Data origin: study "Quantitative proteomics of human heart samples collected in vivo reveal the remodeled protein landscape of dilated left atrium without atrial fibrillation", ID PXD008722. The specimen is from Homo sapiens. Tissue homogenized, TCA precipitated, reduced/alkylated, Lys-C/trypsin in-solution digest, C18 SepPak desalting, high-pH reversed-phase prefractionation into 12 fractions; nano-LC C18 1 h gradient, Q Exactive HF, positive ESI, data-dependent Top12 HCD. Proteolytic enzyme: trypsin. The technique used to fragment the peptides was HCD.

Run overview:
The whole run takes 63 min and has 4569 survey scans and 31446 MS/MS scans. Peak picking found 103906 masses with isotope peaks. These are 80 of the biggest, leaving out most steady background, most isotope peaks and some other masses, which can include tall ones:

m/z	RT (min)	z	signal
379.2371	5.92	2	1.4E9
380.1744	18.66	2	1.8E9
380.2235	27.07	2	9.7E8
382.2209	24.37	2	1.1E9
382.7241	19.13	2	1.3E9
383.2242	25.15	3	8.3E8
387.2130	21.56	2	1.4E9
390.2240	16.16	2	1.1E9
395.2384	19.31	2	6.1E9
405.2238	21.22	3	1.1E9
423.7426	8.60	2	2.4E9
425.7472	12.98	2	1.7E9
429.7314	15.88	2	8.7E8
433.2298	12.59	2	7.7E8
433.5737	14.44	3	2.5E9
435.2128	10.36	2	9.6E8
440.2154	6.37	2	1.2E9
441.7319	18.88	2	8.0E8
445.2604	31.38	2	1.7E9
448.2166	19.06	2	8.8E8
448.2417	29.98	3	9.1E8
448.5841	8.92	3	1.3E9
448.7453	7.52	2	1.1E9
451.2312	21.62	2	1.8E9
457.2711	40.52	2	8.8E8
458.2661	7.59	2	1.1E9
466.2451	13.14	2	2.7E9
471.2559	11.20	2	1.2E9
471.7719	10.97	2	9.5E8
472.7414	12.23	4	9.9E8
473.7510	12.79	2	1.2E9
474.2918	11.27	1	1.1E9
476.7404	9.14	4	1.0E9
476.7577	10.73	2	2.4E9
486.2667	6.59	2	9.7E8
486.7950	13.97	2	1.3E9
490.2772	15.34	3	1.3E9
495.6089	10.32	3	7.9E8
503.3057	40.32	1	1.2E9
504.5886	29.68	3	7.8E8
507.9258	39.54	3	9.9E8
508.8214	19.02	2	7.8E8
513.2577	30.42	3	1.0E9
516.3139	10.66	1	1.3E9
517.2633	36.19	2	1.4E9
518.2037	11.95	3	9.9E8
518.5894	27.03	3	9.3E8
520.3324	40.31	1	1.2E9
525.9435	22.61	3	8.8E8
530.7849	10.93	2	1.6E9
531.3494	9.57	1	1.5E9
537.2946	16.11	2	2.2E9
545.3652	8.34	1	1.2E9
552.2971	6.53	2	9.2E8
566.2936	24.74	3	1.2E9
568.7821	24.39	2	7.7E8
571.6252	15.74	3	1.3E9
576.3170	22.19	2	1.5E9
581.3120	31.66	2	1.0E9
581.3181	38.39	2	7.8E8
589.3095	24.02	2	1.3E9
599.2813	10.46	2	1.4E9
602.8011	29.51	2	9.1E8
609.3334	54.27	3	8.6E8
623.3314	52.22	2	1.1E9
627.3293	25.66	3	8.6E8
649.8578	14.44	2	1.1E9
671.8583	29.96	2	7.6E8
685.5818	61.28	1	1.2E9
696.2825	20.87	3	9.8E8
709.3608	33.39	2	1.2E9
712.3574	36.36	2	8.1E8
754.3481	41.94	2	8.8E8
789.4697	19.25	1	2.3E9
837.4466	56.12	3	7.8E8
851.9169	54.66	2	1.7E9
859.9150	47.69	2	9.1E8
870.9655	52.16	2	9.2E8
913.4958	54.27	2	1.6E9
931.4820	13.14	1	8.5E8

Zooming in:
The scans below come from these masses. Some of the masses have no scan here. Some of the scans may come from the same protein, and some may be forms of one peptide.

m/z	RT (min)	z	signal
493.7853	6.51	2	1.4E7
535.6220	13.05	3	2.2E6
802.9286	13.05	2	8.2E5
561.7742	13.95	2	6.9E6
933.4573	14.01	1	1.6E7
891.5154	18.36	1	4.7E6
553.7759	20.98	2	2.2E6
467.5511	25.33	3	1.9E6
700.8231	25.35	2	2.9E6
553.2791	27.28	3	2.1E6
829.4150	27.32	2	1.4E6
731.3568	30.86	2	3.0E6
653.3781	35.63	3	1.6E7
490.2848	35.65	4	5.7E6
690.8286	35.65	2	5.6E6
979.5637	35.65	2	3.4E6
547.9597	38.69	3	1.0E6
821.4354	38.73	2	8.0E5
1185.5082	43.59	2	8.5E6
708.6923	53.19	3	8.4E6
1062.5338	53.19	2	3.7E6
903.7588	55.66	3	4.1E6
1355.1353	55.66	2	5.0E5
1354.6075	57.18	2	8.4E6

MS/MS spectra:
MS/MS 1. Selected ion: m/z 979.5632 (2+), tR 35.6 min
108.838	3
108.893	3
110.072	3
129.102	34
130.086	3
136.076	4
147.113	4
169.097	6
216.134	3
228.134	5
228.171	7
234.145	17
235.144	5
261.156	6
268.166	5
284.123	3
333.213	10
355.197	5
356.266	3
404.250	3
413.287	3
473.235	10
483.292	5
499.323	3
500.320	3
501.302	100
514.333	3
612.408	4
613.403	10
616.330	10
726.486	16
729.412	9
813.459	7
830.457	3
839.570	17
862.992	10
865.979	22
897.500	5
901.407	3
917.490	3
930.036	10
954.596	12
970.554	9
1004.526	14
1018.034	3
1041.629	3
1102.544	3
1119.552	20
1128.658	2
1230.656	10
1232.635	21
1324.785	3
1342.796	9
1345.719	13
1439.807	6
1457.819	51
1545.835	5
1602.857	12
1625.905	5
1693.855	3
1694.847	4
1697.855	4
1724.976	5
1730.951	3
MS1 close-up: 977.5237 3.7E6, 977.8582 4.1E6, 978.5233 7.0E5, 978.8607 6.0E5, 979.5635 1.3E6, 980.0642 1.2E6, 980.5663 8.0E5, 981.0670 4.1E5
Peak identities:
147.113,y1 +K
234.145,y2 +S
333.213,y3 +V
404.250,y4 +A
501.302,y5 +P
616.330,y6 +D
729.412,y7 +I
830.457,y8 +T
917.490,y9 +S
1004.526,y10 +S
1119.552,y11 +D
1232.635,y12 +I
1345.719,y13 +L
1545.835,y15 +SL
1602.857,y16 +G
1730.951,y17 +K
865.979,y17++
228.171,b2 +VK
356.266,b3 +K
413.287,b4 +G
500.320,b5 +S
613.403,b6 +L
726.486,b7 +L
839.570,b8 +I
954.596,b9 +D
1041.629,b10 +S
1128.658,b11 +S
1342.796,b13 +TI
1457.819,b14 +D
1625.905,b16 +PA
813.459,b16++
1724.976,b17 +V
862.992,b17++
129.102,y1-H2O
130.086,y1-NH3
216.134,y2-H2O
483.292,b5-NH3
1324.785,b13-H2O
1439.807,b14-H2O
897.500,b18-H2O++
970.554,precursor-H2O++
169.097,internal-PA
268.166,internal-PAV
284.123,internal-DPA
355.197,internal-PAVS
Match: VKKGSLLIDSSTIDPAVSK
Reliability: near certain
From: 3-hydroxyisobutyrate dehydrogenase, mitochondrial (HIBADH, P31937)

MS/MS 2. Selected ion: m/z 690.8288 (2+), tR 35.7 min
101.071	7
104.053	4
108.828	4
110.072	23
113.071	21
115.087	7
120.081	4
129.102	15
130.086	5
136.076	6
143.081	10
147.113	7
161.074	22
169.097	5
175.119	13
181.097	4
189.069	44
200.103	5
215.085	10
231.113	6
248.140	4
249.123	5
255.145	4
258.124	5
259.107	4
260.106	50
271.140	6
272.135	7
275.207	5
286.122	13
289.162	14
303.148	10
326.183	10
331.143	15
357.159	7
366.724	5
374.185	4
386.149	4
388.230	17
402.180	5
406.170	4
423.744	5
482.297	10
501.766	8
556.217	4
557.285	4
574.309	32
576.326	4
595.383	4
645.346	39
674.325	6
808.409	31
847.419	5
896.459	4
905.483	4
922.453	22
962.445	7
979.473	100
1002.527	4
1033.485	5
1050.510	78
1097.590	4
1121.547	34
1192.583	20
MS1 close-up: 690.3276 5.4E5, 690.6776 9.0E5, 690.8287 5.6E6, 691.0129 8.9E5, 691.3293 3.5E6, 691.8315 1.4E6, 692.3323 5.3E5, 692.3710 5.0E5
Peak identities:
175.119,y1 +R
289.162,y2 +N
388.230,y3 +V
574.309,y4 +W
645.346,y5 +A
808.409,y6 +Y
922.453,y7 +N
979.473,y8 +G
1050.510,y9 +A
1121.547,y10 +A
1192.583,y11 +A
189.069,b2 +GM
260.106,b3 +A
331.143,b4 +A
402.180,b5 +A
272.135,y2-NH3
557.285,y4-NH3
962.445,y8-NH3
1033.485,y9-NH3
556.217,b7-NH3
161.074,a2
303.148,a4
374.185,a5
115.087,internal-AA-CO
143.081,internal-AA
200.103,internal-AAG
258.124,internal-AW
271.140,internal-AAAG
406.170,internal-AGNY
104.053,immonium M
136.076,immonium Y
Match: GMAAAGNYAWVNR
Reliability: near certain
From: RNA-splicing ligase RtcB homolog (RTCB, Q9Y3I0)

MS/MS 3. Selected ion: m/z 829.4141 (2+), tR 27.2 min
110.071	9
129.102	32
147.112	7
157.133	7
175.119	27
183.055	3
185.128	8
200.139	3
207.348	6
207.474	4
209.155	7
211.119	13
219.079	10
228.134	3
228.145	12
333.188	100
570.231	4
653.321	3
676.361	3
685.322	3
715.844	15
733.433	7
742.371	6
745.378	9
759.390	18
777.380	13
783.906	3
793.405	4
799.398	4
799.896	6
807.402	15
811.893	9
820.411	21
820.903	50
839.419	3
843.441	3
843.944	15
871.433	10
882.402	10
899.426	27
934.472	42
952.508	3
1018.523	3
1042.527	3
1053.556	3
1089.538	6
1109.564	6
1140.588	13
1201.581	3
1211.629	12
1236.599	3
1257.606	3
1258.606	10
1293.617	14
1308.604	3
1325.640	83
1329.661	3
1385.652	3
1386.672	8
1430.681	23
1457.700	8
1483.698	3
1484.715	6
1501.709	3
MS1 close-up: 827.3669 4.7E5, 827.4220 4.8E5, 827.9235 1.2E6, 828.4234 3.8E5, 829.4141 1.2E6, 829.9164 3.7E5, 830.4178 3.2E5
Peak identities:
175.119,y1 +R
333.188,y3 +TG
759.390,y7
1089.538,y10 +C(cam)GI
1236.599,y11 +F
1293.617,y12 +G
1430.681,y13 +H
715.844,y13++
228.145,b2 +AR
899.426,b8
1109.564,b10 +PI
1325.640,b12 +TD
1483.698,b14 +TG
211.119,b2-NH3
882.402,b8-NH3
1308.604,b12-NH3
871.433,a8
820.411,precursor-H2O++
820.903,precursor-NH3++
110.071,immonium H
Match: ARHGFC(cam)GIPITDTGR
Reliability: near certain
From: Inosine-5'-monophosphate dehydrogenase 2 (IMPDH2, P12268)
Probably mixed in: M(ox)ATQASTLYSNNITK/2 at m/z 829.91, with y1 147.112, b2 219.079, y6 676.361, y7 839.419, y8 952.508, y9 1053.556, y10 1140.588, y11 1211.629

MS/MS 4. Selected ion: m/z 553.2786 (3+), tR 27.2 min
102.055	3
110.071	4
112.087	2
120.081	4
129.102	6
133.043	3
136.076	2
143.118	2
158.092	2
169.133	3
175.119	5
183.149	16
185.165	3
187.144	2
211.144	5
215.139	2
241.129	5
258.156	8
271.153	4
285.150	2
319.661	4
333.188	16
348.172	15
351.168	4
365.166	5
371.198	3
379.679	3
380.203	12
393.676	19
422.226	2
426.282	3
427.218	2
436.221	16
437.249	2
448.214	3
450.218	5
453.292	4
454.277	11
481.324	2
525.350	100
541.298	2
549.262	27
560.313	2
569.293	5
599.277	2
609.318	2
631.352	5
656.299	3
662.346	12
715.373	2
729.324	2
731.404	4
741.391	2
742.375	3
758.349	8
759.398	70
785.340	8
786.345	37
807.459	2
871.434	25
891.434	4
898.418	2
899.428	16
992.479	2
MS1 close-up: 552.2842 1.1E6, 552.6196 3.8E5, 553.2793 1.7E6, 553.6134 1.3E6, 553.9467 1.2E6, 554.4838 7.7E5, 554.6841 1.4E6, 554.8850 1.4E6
The same neutral mass as scan 3, at another charge and at about the same time. The peaks in common include that scan's b8, y1, y3 and y7.
Peak identities:
175.119,y1 +R
333.188,y3 +TG
448.214,y4 +D
549.262,y5 +T
662.346,y6 +I
759.398,y7 +P
380.203,y7++
422.226,b4
569.293,b5 +F
285.150,b5++
729.324,b6 +C(cam)
365.166,b6++
786.345,b7 +G
393.676,b7++
899.428,b8 +I
450.218,b8++
158.092,y1-NH3
741.391,y7-H2O
742.375,y7-NH3
371.198,y7-H2O++
541.298,a5
758.349,a7
871.434,a8
183.149,internal-IP-CO
187.144,internal-IT-CO
211.144,internal-IP
215.139,internal-IT
427.218,internal-PITD
110.071,immonium H
112.087,immonium R-NH3
120.081,immonium F
133.043,immonium C(cam)
Match: ARHGFC(cam)GIPITDTGR
Reliability: near certain
From: Inosine-5'-monophosphate dehydrogenase 2 (IMPDH2, P12268)

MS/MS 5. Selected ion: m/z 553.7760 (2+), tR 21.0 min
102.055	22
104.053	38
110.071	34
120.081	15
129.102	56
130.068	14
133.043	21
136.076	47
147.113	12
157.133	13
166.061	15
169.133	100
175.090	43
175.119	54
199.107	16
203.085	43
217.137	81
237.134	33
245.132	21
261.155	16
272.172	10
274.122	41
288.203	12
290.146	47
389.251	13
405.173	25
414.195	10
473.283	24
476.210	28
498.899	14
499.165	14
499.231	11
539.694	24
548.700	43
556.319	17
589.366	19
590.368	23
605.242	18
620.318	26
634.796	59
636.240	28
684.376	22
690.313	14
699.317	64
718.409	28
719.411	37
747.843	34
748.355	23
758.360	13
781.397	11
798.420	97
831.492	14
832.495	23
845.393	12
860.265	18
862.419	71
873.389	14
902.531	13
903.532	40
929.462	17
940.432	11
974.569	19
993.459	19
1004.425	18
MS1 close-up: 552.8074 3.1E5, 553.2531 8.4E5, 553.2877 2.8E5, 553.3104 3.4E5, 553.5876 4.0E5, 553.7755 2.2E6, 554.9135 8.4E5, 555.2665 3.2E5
Peak identities:
288.203,y2 +RL
473.283,y4 +NA
620.318,y5 +M(ox)
862.419,y7 +NQ
993.459,y8 +M
245.132,b2 +LM
556.319,y5-CH4SO
684.376,y6-CH4SO
798.420,y7-CH4SO
845.393,y7-NH3
929.462,y8-CH4SO
217.137,a2
104.053,immonium M
Match: LMNQM(ox)NARL
Reliability: near certain
From: Hydroxysteroid dehydrogenase-like protein 2 (HSDL2, Q6YN16)
Probably mixed in: MAALESLKGGK/2 at m/z 552.81, with y1 147.113, b2 203.085, y3 261.155, b3 274.122, y4 389.251, y6 589.366, y7 718.409, y8 831.492, y9 902.531

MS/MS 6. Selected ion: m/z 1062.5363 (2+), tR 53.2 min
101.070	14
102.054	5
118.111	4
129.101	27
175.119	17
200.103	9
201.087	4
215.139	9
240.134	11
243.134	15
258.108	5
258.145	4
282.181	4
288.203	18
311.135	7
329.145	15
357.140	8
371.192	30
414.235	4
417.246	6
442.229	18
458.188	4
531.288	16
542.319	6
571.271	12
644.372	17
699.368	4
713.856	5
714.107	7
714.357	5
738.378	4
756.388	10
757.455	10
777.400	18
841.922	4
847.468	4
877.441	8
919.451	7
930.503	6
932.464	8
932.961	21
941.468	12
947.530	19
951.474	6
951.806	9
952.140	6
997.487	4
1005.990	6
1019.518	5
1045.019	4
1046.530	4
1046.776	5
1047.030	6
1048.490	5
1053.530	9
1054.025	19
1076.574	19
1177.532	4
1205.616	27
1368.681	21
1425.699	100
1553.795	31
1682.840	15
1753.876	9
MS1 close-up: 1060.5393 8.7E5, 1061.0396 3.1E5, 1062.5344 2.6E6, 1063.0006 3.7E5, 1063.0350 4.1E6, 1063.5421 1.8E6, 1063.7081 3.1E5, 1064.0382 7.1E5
Peak identities:
175.119,y1 +R
288.203,y2 +I
417.246,y3 +E
531.288,y4 +N
644.372,y5 +L
757.455,y6 +L
947.530,y7 +W(kyn)
1076.574,y8 +E
1205.616,y9 +E
1368.681,y10 +Y
1425.699,y11 +G
1553.795,y12 +K
777.400,y12++
1682.840,y13 +E
841.922,y13++
1753.876,y14 +A
877.441,y14++
941.468,y15++ +Q
1005.990,y16++ +E
243.134,b2 +LE
371.192,b3 +Q
442.229,b4 +A
571.271,b5 +E
699.368,b6 +K
756.388,b7 +G
919.451,b8 +Y
1048.490,b9 +E
1177.532,b10 +E
930.503,y7-NH3
932.464,y15-H2O++
932.961,y15-NH3++
997.487,y16-NH3++
738.378,b7-H2O
215.139,a2
414.235,a4
1053.530,precursor-H2O++
1054.025,precursor-NH3++
200.103,internal-QA
201.087,internal-AE
240.134,internal-EK-H2O
258.108,internal-EQ
258.145,internal-EK
311.135,internal-EQA-H2O
329.145,internal-EQA
458.188,internal-EQAE
101.070,immonium Q
102.054,immonium E
Match: LEQAEKGYEEW(kyn)LLNEIR
Reliability: very likely
From: Alpha-actinin-2 (ACTN2, P35609) (or a close relative)

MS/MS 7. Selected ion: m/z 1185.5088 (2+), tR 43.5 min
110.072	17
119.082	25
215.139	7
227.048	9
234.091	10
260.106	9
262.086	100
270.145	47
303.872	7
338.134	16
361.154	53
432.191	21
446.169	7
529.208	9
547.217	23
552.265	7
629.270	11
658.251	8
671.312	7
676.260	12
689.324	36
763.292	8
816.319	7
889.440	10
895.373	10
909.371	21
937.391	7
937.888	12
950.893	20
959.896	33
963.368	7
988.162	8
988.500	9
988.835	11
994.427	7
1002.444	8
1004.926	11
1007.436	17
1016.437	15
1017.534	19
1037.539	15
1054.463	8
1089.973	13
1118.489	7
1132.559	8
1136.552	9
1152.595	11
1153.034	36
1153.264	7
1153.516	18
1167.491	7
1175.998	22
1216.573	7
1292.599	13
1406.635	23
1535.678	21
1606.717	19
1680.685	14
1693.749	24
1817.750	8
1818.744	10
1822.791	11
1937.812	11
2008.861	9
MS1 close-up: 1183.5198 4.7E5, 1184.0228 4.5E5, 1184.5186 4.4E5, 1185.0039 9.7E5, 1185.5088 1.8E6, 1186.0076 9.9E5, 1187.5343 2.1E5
Peak identities: nothing assigned
Match: no reliable match

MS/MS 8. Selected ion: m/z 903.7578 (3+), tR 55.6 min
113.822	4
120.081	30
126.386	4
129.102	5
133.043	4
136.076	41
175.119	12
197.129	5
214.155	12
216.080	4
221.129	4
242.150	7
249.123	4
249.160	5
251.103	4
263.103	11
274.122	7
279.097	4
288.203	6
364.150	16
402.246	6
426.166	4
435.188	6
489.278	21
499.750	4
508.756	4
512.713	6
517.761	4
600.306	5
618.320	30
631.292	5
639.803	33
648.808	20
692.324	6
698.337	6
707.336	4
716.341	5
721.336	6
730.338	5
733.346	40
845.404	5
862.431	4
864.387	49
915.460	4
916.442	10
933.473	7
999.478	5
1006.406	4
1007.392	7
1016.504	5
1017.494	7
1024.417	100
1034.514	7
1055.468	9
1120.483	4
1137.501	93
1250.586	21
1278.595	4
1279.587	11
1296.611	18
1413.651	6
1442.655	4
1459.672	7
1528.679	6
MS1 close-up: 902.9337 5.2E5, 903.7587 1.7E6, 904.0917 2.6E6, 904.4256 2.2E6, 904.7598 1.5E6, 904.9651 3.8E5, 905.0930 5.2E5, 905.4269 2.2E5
Peak identities:
175.119,y1 +R
288.203,y2 +L
402.246,y3 +N
489.278,y4 +S
618.320,y5 +E
733.346,y6 +D
864.387,y7 +M
1024.417,y8 +C(cam)
512.713,y8++
1137.501,y9 +L
1250.586,y10 +I
1413.651,y11 +Y
1528.679,y12 +D
1055.468,y17++
242.150,b2 +QI
862.431,b7
933.473,b8 +A
1034.514,b9 +T
517.761,b9++
1296.611,b11 +FD
648.808,b11++
1459.672,b12 +Y
730.338,b12++
600.306,y5-H2O
1006.406,y8-H2O
1007.392,y8-NH3
1120.483,y9-NH3
698.337,b6-NH3
845.404,b7-NH3
915.460,b8-H2O
916.442,b8-NH3
1016.504,b9-H2O
1017.494,b9-NH3
508.756,b9-H2O++
1278.595,b11-H2O
1279.587,b11-NH3
639.803,b11-H2O++
1442.655,b12-NH3
721.336,b12-H2O++
214.155,a2
221.129,internal-TF-CO
249.123,internal-TF
251.103,internal-DY-CO
263.103,internal-DF
274.122,internal-LC(cam)
279.097,internal-DY
364.150,internal-TFD
426.166,internal-FDY
435.188,internal-DFAT
120.081,immonium F
133.043,immonium C(cam)
136.076,immonium Y
Match: QITKEDFATFDYILC(cam)MDESNLR
Reliability: near certain
From: Low molecular weight phosphotyrosine protein phosphatase (ACP1, P24666)

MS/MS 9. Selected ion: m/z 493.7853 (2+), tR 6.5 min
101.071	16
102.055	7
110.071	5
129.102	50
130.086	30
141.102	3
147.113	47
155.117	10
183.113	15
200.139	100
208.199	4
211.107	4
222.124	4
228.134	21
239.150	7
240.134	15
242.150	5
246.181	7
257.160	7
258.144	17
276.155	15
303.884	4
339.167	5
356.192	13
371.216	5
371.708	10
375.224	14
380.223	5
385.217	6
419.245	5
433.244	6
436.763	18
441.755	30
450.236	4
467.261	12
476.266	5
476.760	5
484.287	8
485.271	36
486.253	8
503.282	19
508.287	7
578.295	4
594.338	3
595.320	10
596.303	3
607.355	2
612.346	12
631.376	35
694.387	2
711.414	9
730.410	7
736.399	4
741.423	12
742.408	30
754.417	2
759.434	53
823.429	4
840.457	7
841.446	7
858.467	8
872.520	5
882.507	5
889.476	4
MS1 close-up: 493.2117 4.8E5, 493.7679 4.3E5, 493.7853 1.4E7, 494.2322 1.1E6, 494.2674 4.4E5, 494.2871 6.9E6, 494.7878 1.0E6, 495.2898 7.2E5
Peak identities:
147.113,y1 +K
276.155,y2 +E
375.224,y3 +V
503.282,y4 +Q
631.376,y5 +K
759.434,y6 +Q
380.223,y6++
872.520,y7 +L
436.763,y7++
228.134,b2 +NL
356.192,b3 +Q
484.287,b4 +K
612.346,b5 +Q
711.414,b6 +V
840.457,b7 +E
129.102,y1-H2O
130.086,y1-NH3
258.144,y2-H2O
486.253,y4-NH3
741.423,y6-H2O
742.408,y6-NH3
371.216,y6-H2O++
371.708,y6-NH3++
211.107,b2-NH3
339.167,b3-NH3
467.261,b4-NH3
594.338,b5-H2O
595.320,b5-NH3
694.387,b6-NH3
823.429,b7-NH3
200.139,a2
485.271,precursor-NH3++
242.150,internal-LQ
257.160,internal-QK
385.217,internal-QKQ
101.071,immonium Q
102.055,immonium E
Match: NLQKQVEK
Reliability: near certain
From: Lon protease homolog, mitochondrial (LONP1, P36776)

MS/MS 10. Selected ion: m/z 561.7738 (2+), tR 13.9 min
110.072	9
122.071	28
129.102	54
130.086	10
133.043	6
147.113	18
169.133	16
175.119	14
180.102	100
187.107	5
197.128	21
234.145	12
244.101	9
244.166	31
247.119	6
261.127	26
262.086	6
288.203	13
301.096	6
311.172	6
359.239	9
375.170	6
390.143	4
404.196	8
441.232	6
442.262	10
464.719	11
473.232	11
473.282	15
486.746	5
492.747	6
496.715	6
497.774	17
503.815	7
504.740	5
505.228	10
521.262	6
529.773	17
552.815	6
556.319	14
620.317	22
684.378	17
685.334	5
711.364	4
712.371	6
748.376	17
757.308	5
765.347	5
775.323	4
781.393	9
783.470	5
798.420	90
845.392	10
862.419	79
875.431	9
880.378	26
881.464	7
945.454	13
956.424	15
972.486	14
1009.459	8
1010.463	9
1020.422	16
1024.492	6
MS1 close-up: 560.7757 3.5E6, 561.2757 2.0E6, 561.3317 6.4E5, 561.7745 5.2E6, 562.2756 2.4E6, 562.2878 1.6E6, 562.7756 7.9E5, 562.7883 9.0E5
Against scan 5, this peptide measures about 16.00 Da heavier. The peaks in common include scan 5's y2, y4, y5 and y7. Moved by the same mass: scan 5's b2 to 261.127, y8 to 1009.459.
Peak identities:
288.203,y2 +RL
359.239,y3 +A
473.282,y4 +N
620.317,y5 +M(ox)
748.376,y6 +Q
862.419,y7 +N
1009.459,y8 +M(ox)
505.228,y8++
261.127,b2 +LM(ox)
375.170,b3 +N
556.319,y5-CH4SO
684.378,y6-CH4SO
798.420,y7-CH4SO
845.392,y7-NH3
945.454,y8-CH4SO
473.232,y8-CH4SO++
496.715,y8-NH3++
197.128,b2-CH4SO
311.172,b3-CH4SO
529.773,precursor-CH4SO++
390.143,internal-M(ox)NQ
1010.463,y8 13C
Match: LM(ox)NQM(ox)NARL
Reliability: near certain
From: Hydroxysteroid dehydrogenase-like protein 2 (HSDL2, Q6YN16)

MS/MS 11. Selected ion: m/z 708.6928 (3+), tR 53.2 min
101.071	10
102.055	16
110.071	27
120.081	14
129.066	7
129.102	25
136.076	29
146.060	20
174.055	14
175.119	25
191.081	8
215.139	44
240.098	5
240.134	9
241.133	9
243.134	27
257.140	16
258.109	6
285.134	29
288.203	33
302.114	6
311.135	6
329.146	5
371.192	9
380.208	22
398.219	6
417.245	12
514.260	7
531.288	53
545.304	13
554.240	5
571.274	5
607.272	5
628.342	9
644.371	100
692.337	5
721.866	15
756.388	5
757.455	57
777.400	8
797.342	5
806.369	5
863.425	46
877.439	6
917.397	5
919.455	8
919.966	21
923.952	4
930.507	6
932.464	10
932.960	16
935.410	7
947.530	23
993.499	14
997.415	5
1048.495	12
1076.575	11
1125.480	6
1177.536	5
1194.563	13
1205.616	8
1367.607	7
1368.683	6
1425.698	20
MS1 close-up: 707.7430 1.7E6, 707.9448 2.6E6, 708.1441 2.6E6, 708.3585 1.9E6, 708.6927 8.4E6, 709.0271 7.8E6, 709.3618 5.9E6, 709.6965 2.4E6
Same neutral mass as scan 6, in a different charge state and at about the same time. The peaks in common include that scan's y6, y7, y8, y9, y10, y11, y12++ and y14++.
Peak identities:
175.119,y1 +R
288.203,y2 +I
417.245,y3 +E
531.288,y4 +N
644.371,y5 +L
757.455,y6 +L
947.530,y7 +W(kyn)
1076.575,y8 +E
1205.616,y9 +E
1368.683,y10 +Y
1425.698,y11 +G
777.400,y12++ +K
877.439,y14++ +AE
243.134,b2 +LE
371.192,b3 +Q
571.274,b5 +AE
756.388,b7 +KG
919.455,b8 +Y
1048.495,b9 +E
1177.536,b10 +E
1367.607,b11 +W(kyn)
514.260,y4-NH3
257.140,y4-H2O++
930.507,y7-NH3
932.464,y15-H2O++
932.960,y15-NH3++
554.240,b5-NH3
215.139,a2
240.098,internal-EQ-H2O
258.109,internal-EQ
311.135,internal-EQA-H2O
329.146,internal-EQA
101.071,immonium Q
102.055,immonium E
136.076,immonium Y
Match: LEQAEKGYEEW(kyn)LLNEIR
Reliability: very likely
From: Alpha-actinin-2 (ACTN2, P35609) (or a close relative)

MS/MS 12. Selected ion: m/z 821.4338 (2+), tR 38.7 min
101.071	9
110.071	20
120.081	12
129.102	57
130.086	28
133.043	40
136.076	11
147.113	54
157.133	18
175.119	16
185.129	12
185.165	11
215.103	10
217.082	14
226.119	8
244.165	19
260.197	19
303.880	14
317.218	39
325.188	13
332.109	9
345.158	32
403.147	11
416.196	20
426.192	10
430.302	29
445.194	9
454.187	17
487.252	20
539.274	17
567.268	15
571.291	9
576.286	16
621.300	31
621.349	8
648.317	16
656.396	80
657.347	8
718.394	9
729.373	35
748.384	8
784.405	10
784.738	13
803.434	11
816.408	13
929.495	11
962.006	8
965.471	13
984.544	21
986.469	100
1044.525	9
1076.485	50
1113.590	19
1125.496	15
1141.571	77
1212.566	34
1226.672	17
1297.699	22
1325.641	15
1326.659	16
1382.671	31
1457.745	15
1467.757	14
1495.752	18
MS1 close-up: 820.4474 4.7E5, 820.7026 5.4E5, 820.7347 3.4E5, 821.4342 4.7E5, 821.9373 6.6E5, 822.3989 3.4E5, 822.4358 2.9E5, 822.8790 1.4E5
Peak identities:
147.113,y1 +K
260.197,y2 +L
317.218,y3 +G
430.302,y4 +L
656.396,y6 +PE
984.544,y9 +GRD
1113.590,y10 +E
1226.672,y11 +L
1297.699,y12 +A
1457.745,y13 +C(cam)
729.373,y13++
185.129,b2 +AL
345.158,b3 +C(cam)
416.196,b4 +A
986.469,b9
1212.566,b11 +PE
1325.641,b12 +L
1382.671,b13 +G
1495.752,b14 +L
748.384,b14++
129.102,y1-H2O
130.086,y1-NH3
157.133,a2
1467.757,a14
133.043,immonium C(cam)
Match: ALC(cam)ALEGRDPELGLK
Reliability: near certain
From: Elongation factor Tu, mitochondrial (TUFM, P49411)

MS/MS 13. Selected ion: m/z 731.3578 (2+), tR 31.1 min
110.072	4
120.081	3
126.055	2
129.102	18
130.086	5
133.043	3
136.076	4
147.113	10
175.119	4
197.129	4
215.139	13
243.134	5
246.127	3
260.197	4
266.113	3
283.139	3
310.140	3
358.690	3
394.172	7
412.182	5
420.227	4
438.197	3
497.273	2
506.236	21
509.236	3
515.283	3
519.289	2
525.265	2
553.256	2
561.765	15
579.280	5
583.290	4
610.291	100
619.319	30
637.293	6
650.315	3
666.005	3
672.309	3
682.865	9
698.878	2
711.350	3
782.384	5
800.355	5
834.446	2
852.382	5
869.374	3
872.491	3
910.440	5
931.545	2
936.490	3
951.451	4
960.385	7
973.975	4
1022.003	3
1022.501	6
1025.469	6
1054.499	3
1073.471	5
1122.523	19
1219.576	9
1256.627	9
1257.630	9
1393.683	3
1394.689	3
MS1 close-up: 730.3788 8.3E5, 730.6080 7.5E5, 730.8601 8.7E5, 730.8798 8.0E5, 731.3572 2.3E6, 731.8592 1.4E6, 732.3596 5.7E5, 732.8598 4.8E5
Peak identities:
147.113,y1 +K
260.197,y2 +I
420.227,y3 +C(cam)
583.290,y4 +Y
711.350,y5 +Q
782.384,y6 +A
910.440,y7 +Q
1025.469,y8 +D
1122.523,y9 +P
561.765,y9++
1219.576,y10 +P
610.291,y10++
243.134,b2 +EL
129.102,y1-H2O
130.086,y1-NH3
553.256,y9-NH3++
215.139,a2
310.140,internal-PPD
412.182,internal-PDQA
438.197,internal-PPDQ
509.236,internal-PPDQA
637.293,internal-PPDQAQ
133.043,immonium C(cam)
136.076,immonium Y
Match: ELPPDQAQYC(cam)IK
Reliability: near certain
From: Alpha-actinin-2 (ACTN2, P35609)

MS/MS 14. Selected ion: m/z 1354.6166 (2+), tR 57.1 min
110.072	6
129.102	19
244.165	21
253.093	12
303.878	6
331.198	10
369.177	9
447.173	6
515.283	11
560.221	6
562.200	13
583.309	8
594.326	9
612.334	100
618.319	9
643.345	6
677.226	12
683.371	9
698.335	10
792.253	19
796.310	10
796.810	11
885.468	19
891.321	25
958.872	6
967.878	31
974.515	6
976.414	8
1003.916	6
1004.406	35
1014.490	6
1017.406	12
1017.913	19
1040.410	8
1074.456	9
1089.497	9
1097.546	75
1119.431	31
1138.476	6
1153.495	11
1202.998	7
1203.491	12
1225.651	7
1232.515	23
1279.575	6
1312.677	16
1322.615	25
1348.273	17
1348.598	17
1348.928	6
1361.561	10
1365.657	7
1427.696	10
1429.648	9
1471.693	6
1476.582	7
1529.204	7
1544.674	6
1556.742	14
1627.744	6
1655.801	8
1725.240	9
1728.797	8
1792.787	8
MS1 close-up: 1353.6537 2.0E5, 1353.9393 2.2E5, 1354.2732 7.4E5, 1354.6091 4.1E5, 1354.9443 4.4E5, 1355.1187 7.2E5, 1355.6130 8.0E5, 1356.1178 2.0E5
Peak identities:
618.319,y5
1040.410,y8 +C(cam)M(ox)D
1153.495,y9 +L
1429.648,y11 +YI
1544.674,y12 +D
1792.787,y14 +TF
583.309,b5
698.335,b6 +D
1279.575,b11
976.414,y8-CH4SO
1089.497,y9-CH4SO
1627.744,y13-CH4SO
1728.797,y14-CH4SO
1322.615,precursor-CH4SO++
Match: (pyro)-QITKEDFATFDYILC(cam)M(ox)DESNLR
Reliability: very likely
From: Low molecular weight phosphotyrosine protein phosphatase (ACP1, P24666)

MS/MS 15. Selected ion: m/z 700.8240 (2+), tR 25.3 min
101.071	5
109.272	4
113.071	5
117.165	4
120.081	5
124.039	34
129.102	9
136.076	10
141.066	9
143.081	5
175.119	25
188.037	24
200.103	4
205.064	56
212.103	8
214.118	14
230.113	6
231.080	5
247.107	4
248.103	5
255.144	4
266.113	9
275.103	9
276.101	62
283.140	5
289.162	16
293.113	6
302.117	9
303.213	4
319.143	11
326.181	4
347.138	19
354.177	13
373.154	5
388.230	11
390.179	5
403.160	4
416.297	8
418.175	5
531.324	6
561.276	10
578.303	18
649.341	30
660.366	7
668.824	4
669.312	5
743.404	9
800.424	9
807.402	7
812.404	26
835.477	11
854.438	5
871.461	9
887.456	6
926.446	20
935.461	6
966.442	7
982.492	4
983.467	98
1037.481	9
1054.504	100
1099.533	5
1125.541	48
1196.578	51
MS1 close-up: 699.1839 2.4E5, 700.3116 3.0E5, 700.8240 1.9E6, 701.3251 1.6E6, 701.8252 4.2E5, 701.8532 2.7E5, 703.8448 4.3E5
Relative to scan 2, this peptide measures about 19.99 Da heavier. Recurring here: scan 2's y1, y2 and y3.
Peak identities:
175.119,y1 +R
289.162,y2 +N
388.230,y3 +V
578.303,y4 +W(kyn)
649.341,y5 +A
812.404,y6 +Y
926.446,y7 +N
983.467,y8 +G
1054.504,y9 +A
1125.541,y10 +A
1196.578,y11 +A
205.064,b2 +GM(ox)
276.101,b3 +A
347.138,b4 +A
418.175,b5 +A
561.276,y4-NH3
966.442,y8-NH3
1037.481,y9-NH3
141.066,b2-CH4SO
212.103,b3-CH4SO
283.140,b4-CH4SO
354.177,b5-CH4SO
248.103,a3
319.143,a4
390.179,a5
668.824,precursor-CH4SO++
143.081,internal-AA
200.103,internal-AAG
214.118,internal-VN
136.076,immonium Y
Match: GM(ox)AAAGNYAW(kyn)VNR
Reliability: very likely
From: RNA-splicing ligase RtcB homolog (RTCB, Q9Y3I0)

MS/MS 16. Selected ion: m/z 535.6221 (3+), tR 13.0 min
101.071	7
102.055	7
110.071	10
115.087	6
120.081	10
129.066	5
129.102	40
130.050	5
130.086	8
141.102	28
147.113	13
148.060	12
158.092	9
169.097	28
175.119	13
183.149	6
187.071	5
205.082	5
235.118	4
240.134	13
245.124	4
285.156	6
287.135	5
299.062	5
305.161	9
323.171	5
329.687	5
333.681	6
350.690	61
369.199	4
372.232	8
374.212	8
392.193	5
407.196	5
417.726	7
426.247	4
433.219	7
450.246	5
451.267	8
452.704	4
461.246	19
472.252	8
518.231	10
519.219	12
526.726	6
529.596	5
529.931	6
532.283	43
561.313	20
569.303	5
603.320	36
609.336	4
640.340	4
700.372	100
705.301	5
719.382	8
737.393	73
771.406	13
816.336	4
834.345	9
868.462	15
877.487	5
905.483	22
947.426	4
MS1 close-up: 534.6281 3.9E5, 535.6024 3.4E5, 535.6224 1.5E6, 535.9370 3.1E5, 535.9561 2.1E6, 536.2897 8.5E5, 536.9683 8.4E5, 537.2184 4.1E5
Peak identities:
175.119,y1 +R
374.212,y4 +GAA
461.246,y5 +S
532.283,y6 +A
603.320,y7 +A
700.372,y8 +P
350.690,y8++
771.406,y9 +A
868.462,y10 +P
129.066,b2 +GA
287.135,b4 +GT
472.252,b6 +KG
569.303,b7 +P
285.156,b7++
333.681,b8++ +P
737.393,b9 +A
369.199,b9++
417.726,b10++ +P
905.483,b11 +A
719.382,b9-H2O
101.071,a2
158.092,a3
877.487,a11
141.102,internal-PA-CO
169.097,internal-PA
240.134,internal-APA
323.171,internal-GPPA
Match: GAGTKGPPAPAPAASGAAR
Reliability: near certain
From: Membrane progestin receptor epsilon (PAQR9, Q6ZVX9)

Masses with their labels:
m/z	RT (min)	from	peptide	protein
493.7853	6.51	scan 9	NLQKQVEK	LONP1
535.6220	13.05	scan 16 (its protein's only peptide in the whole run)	GAGTKGPPAPAPAASGAAR	PAQR9 (rests on one peptide)
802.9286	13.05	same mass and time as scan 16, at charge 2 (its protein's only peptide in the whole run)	GAGTKGPPAPAPAASGAAR	PAQR9 (rests on one peptide)
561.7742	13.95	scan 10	LM(ox)NQM(ox)NARL	HSDL2
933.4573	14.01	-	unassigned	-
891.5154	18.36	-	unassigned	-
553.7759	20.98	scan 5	LMNQM(ox)NARL	HSDL2
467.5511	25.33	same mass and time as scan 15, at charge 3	GM(ox)AAAGNYAW(kyn)VNR	RTCB
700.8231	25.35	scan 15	GM(ox)AAAGNYAW(kyn)VNR	RTCB
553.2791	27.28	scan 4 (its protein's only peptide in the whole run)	ARHGFC(cam)GIPITDTGR	IMPDH2 (rests on one peptide)
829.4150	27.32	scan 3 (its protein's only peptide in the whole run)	ARHGFC(cam)GIPITDTGR	IMPDH2 (rests on one peptide)
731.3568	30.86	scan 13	ELPPDQAQYC(cam)IK	ACTN2
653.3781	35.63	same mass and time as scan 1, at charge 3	VKKGSLLIDSSTIDPAVSK	HIBADH
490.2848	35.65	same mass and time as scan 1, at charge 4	VKKGSLLIDSSTIDPAVSK	HIBADH
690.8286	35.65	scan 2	GMAAAGNYAWVNR	RTCB
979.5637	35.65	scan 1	VKKGSLLIDSSTIDPAVSK	HIBADH
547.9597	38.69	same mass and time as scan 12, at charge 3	ALC(cam)ALEGRDPELGLK	TUFM
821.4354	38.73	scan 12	ALC(cam)ALEGRDPELGLK	TUFM
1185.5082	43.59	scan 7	unassigned	-
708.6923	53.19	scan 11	LEQAEKGYEEW(kyn)LLNEIR	ACTN2 (or a close relative)
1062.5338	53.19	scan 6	LEQAEKGYEEW(kyn)LLNEIR	ACTN2 (or a close relative)
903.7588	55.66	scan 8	QITKEDFATFDYILC(cam)MDESNLR	ACP1
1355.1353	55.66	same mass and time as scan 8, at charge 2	QITKEDFATFDYILC(cam)MDESNLR	ACP1
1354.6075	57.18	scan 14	(pyro)-QITKEDFATFDYILC(cam)M(ox)DESNLR	ACP1

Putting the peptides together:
- Scans 6, 11 and 13: 2 peptides of Alpha-actinin-2 (ACTN2, P35609). These scans cover residues 378-394 and 853-864 of its 894 residues. 1 of the peptides could also come from a close relative.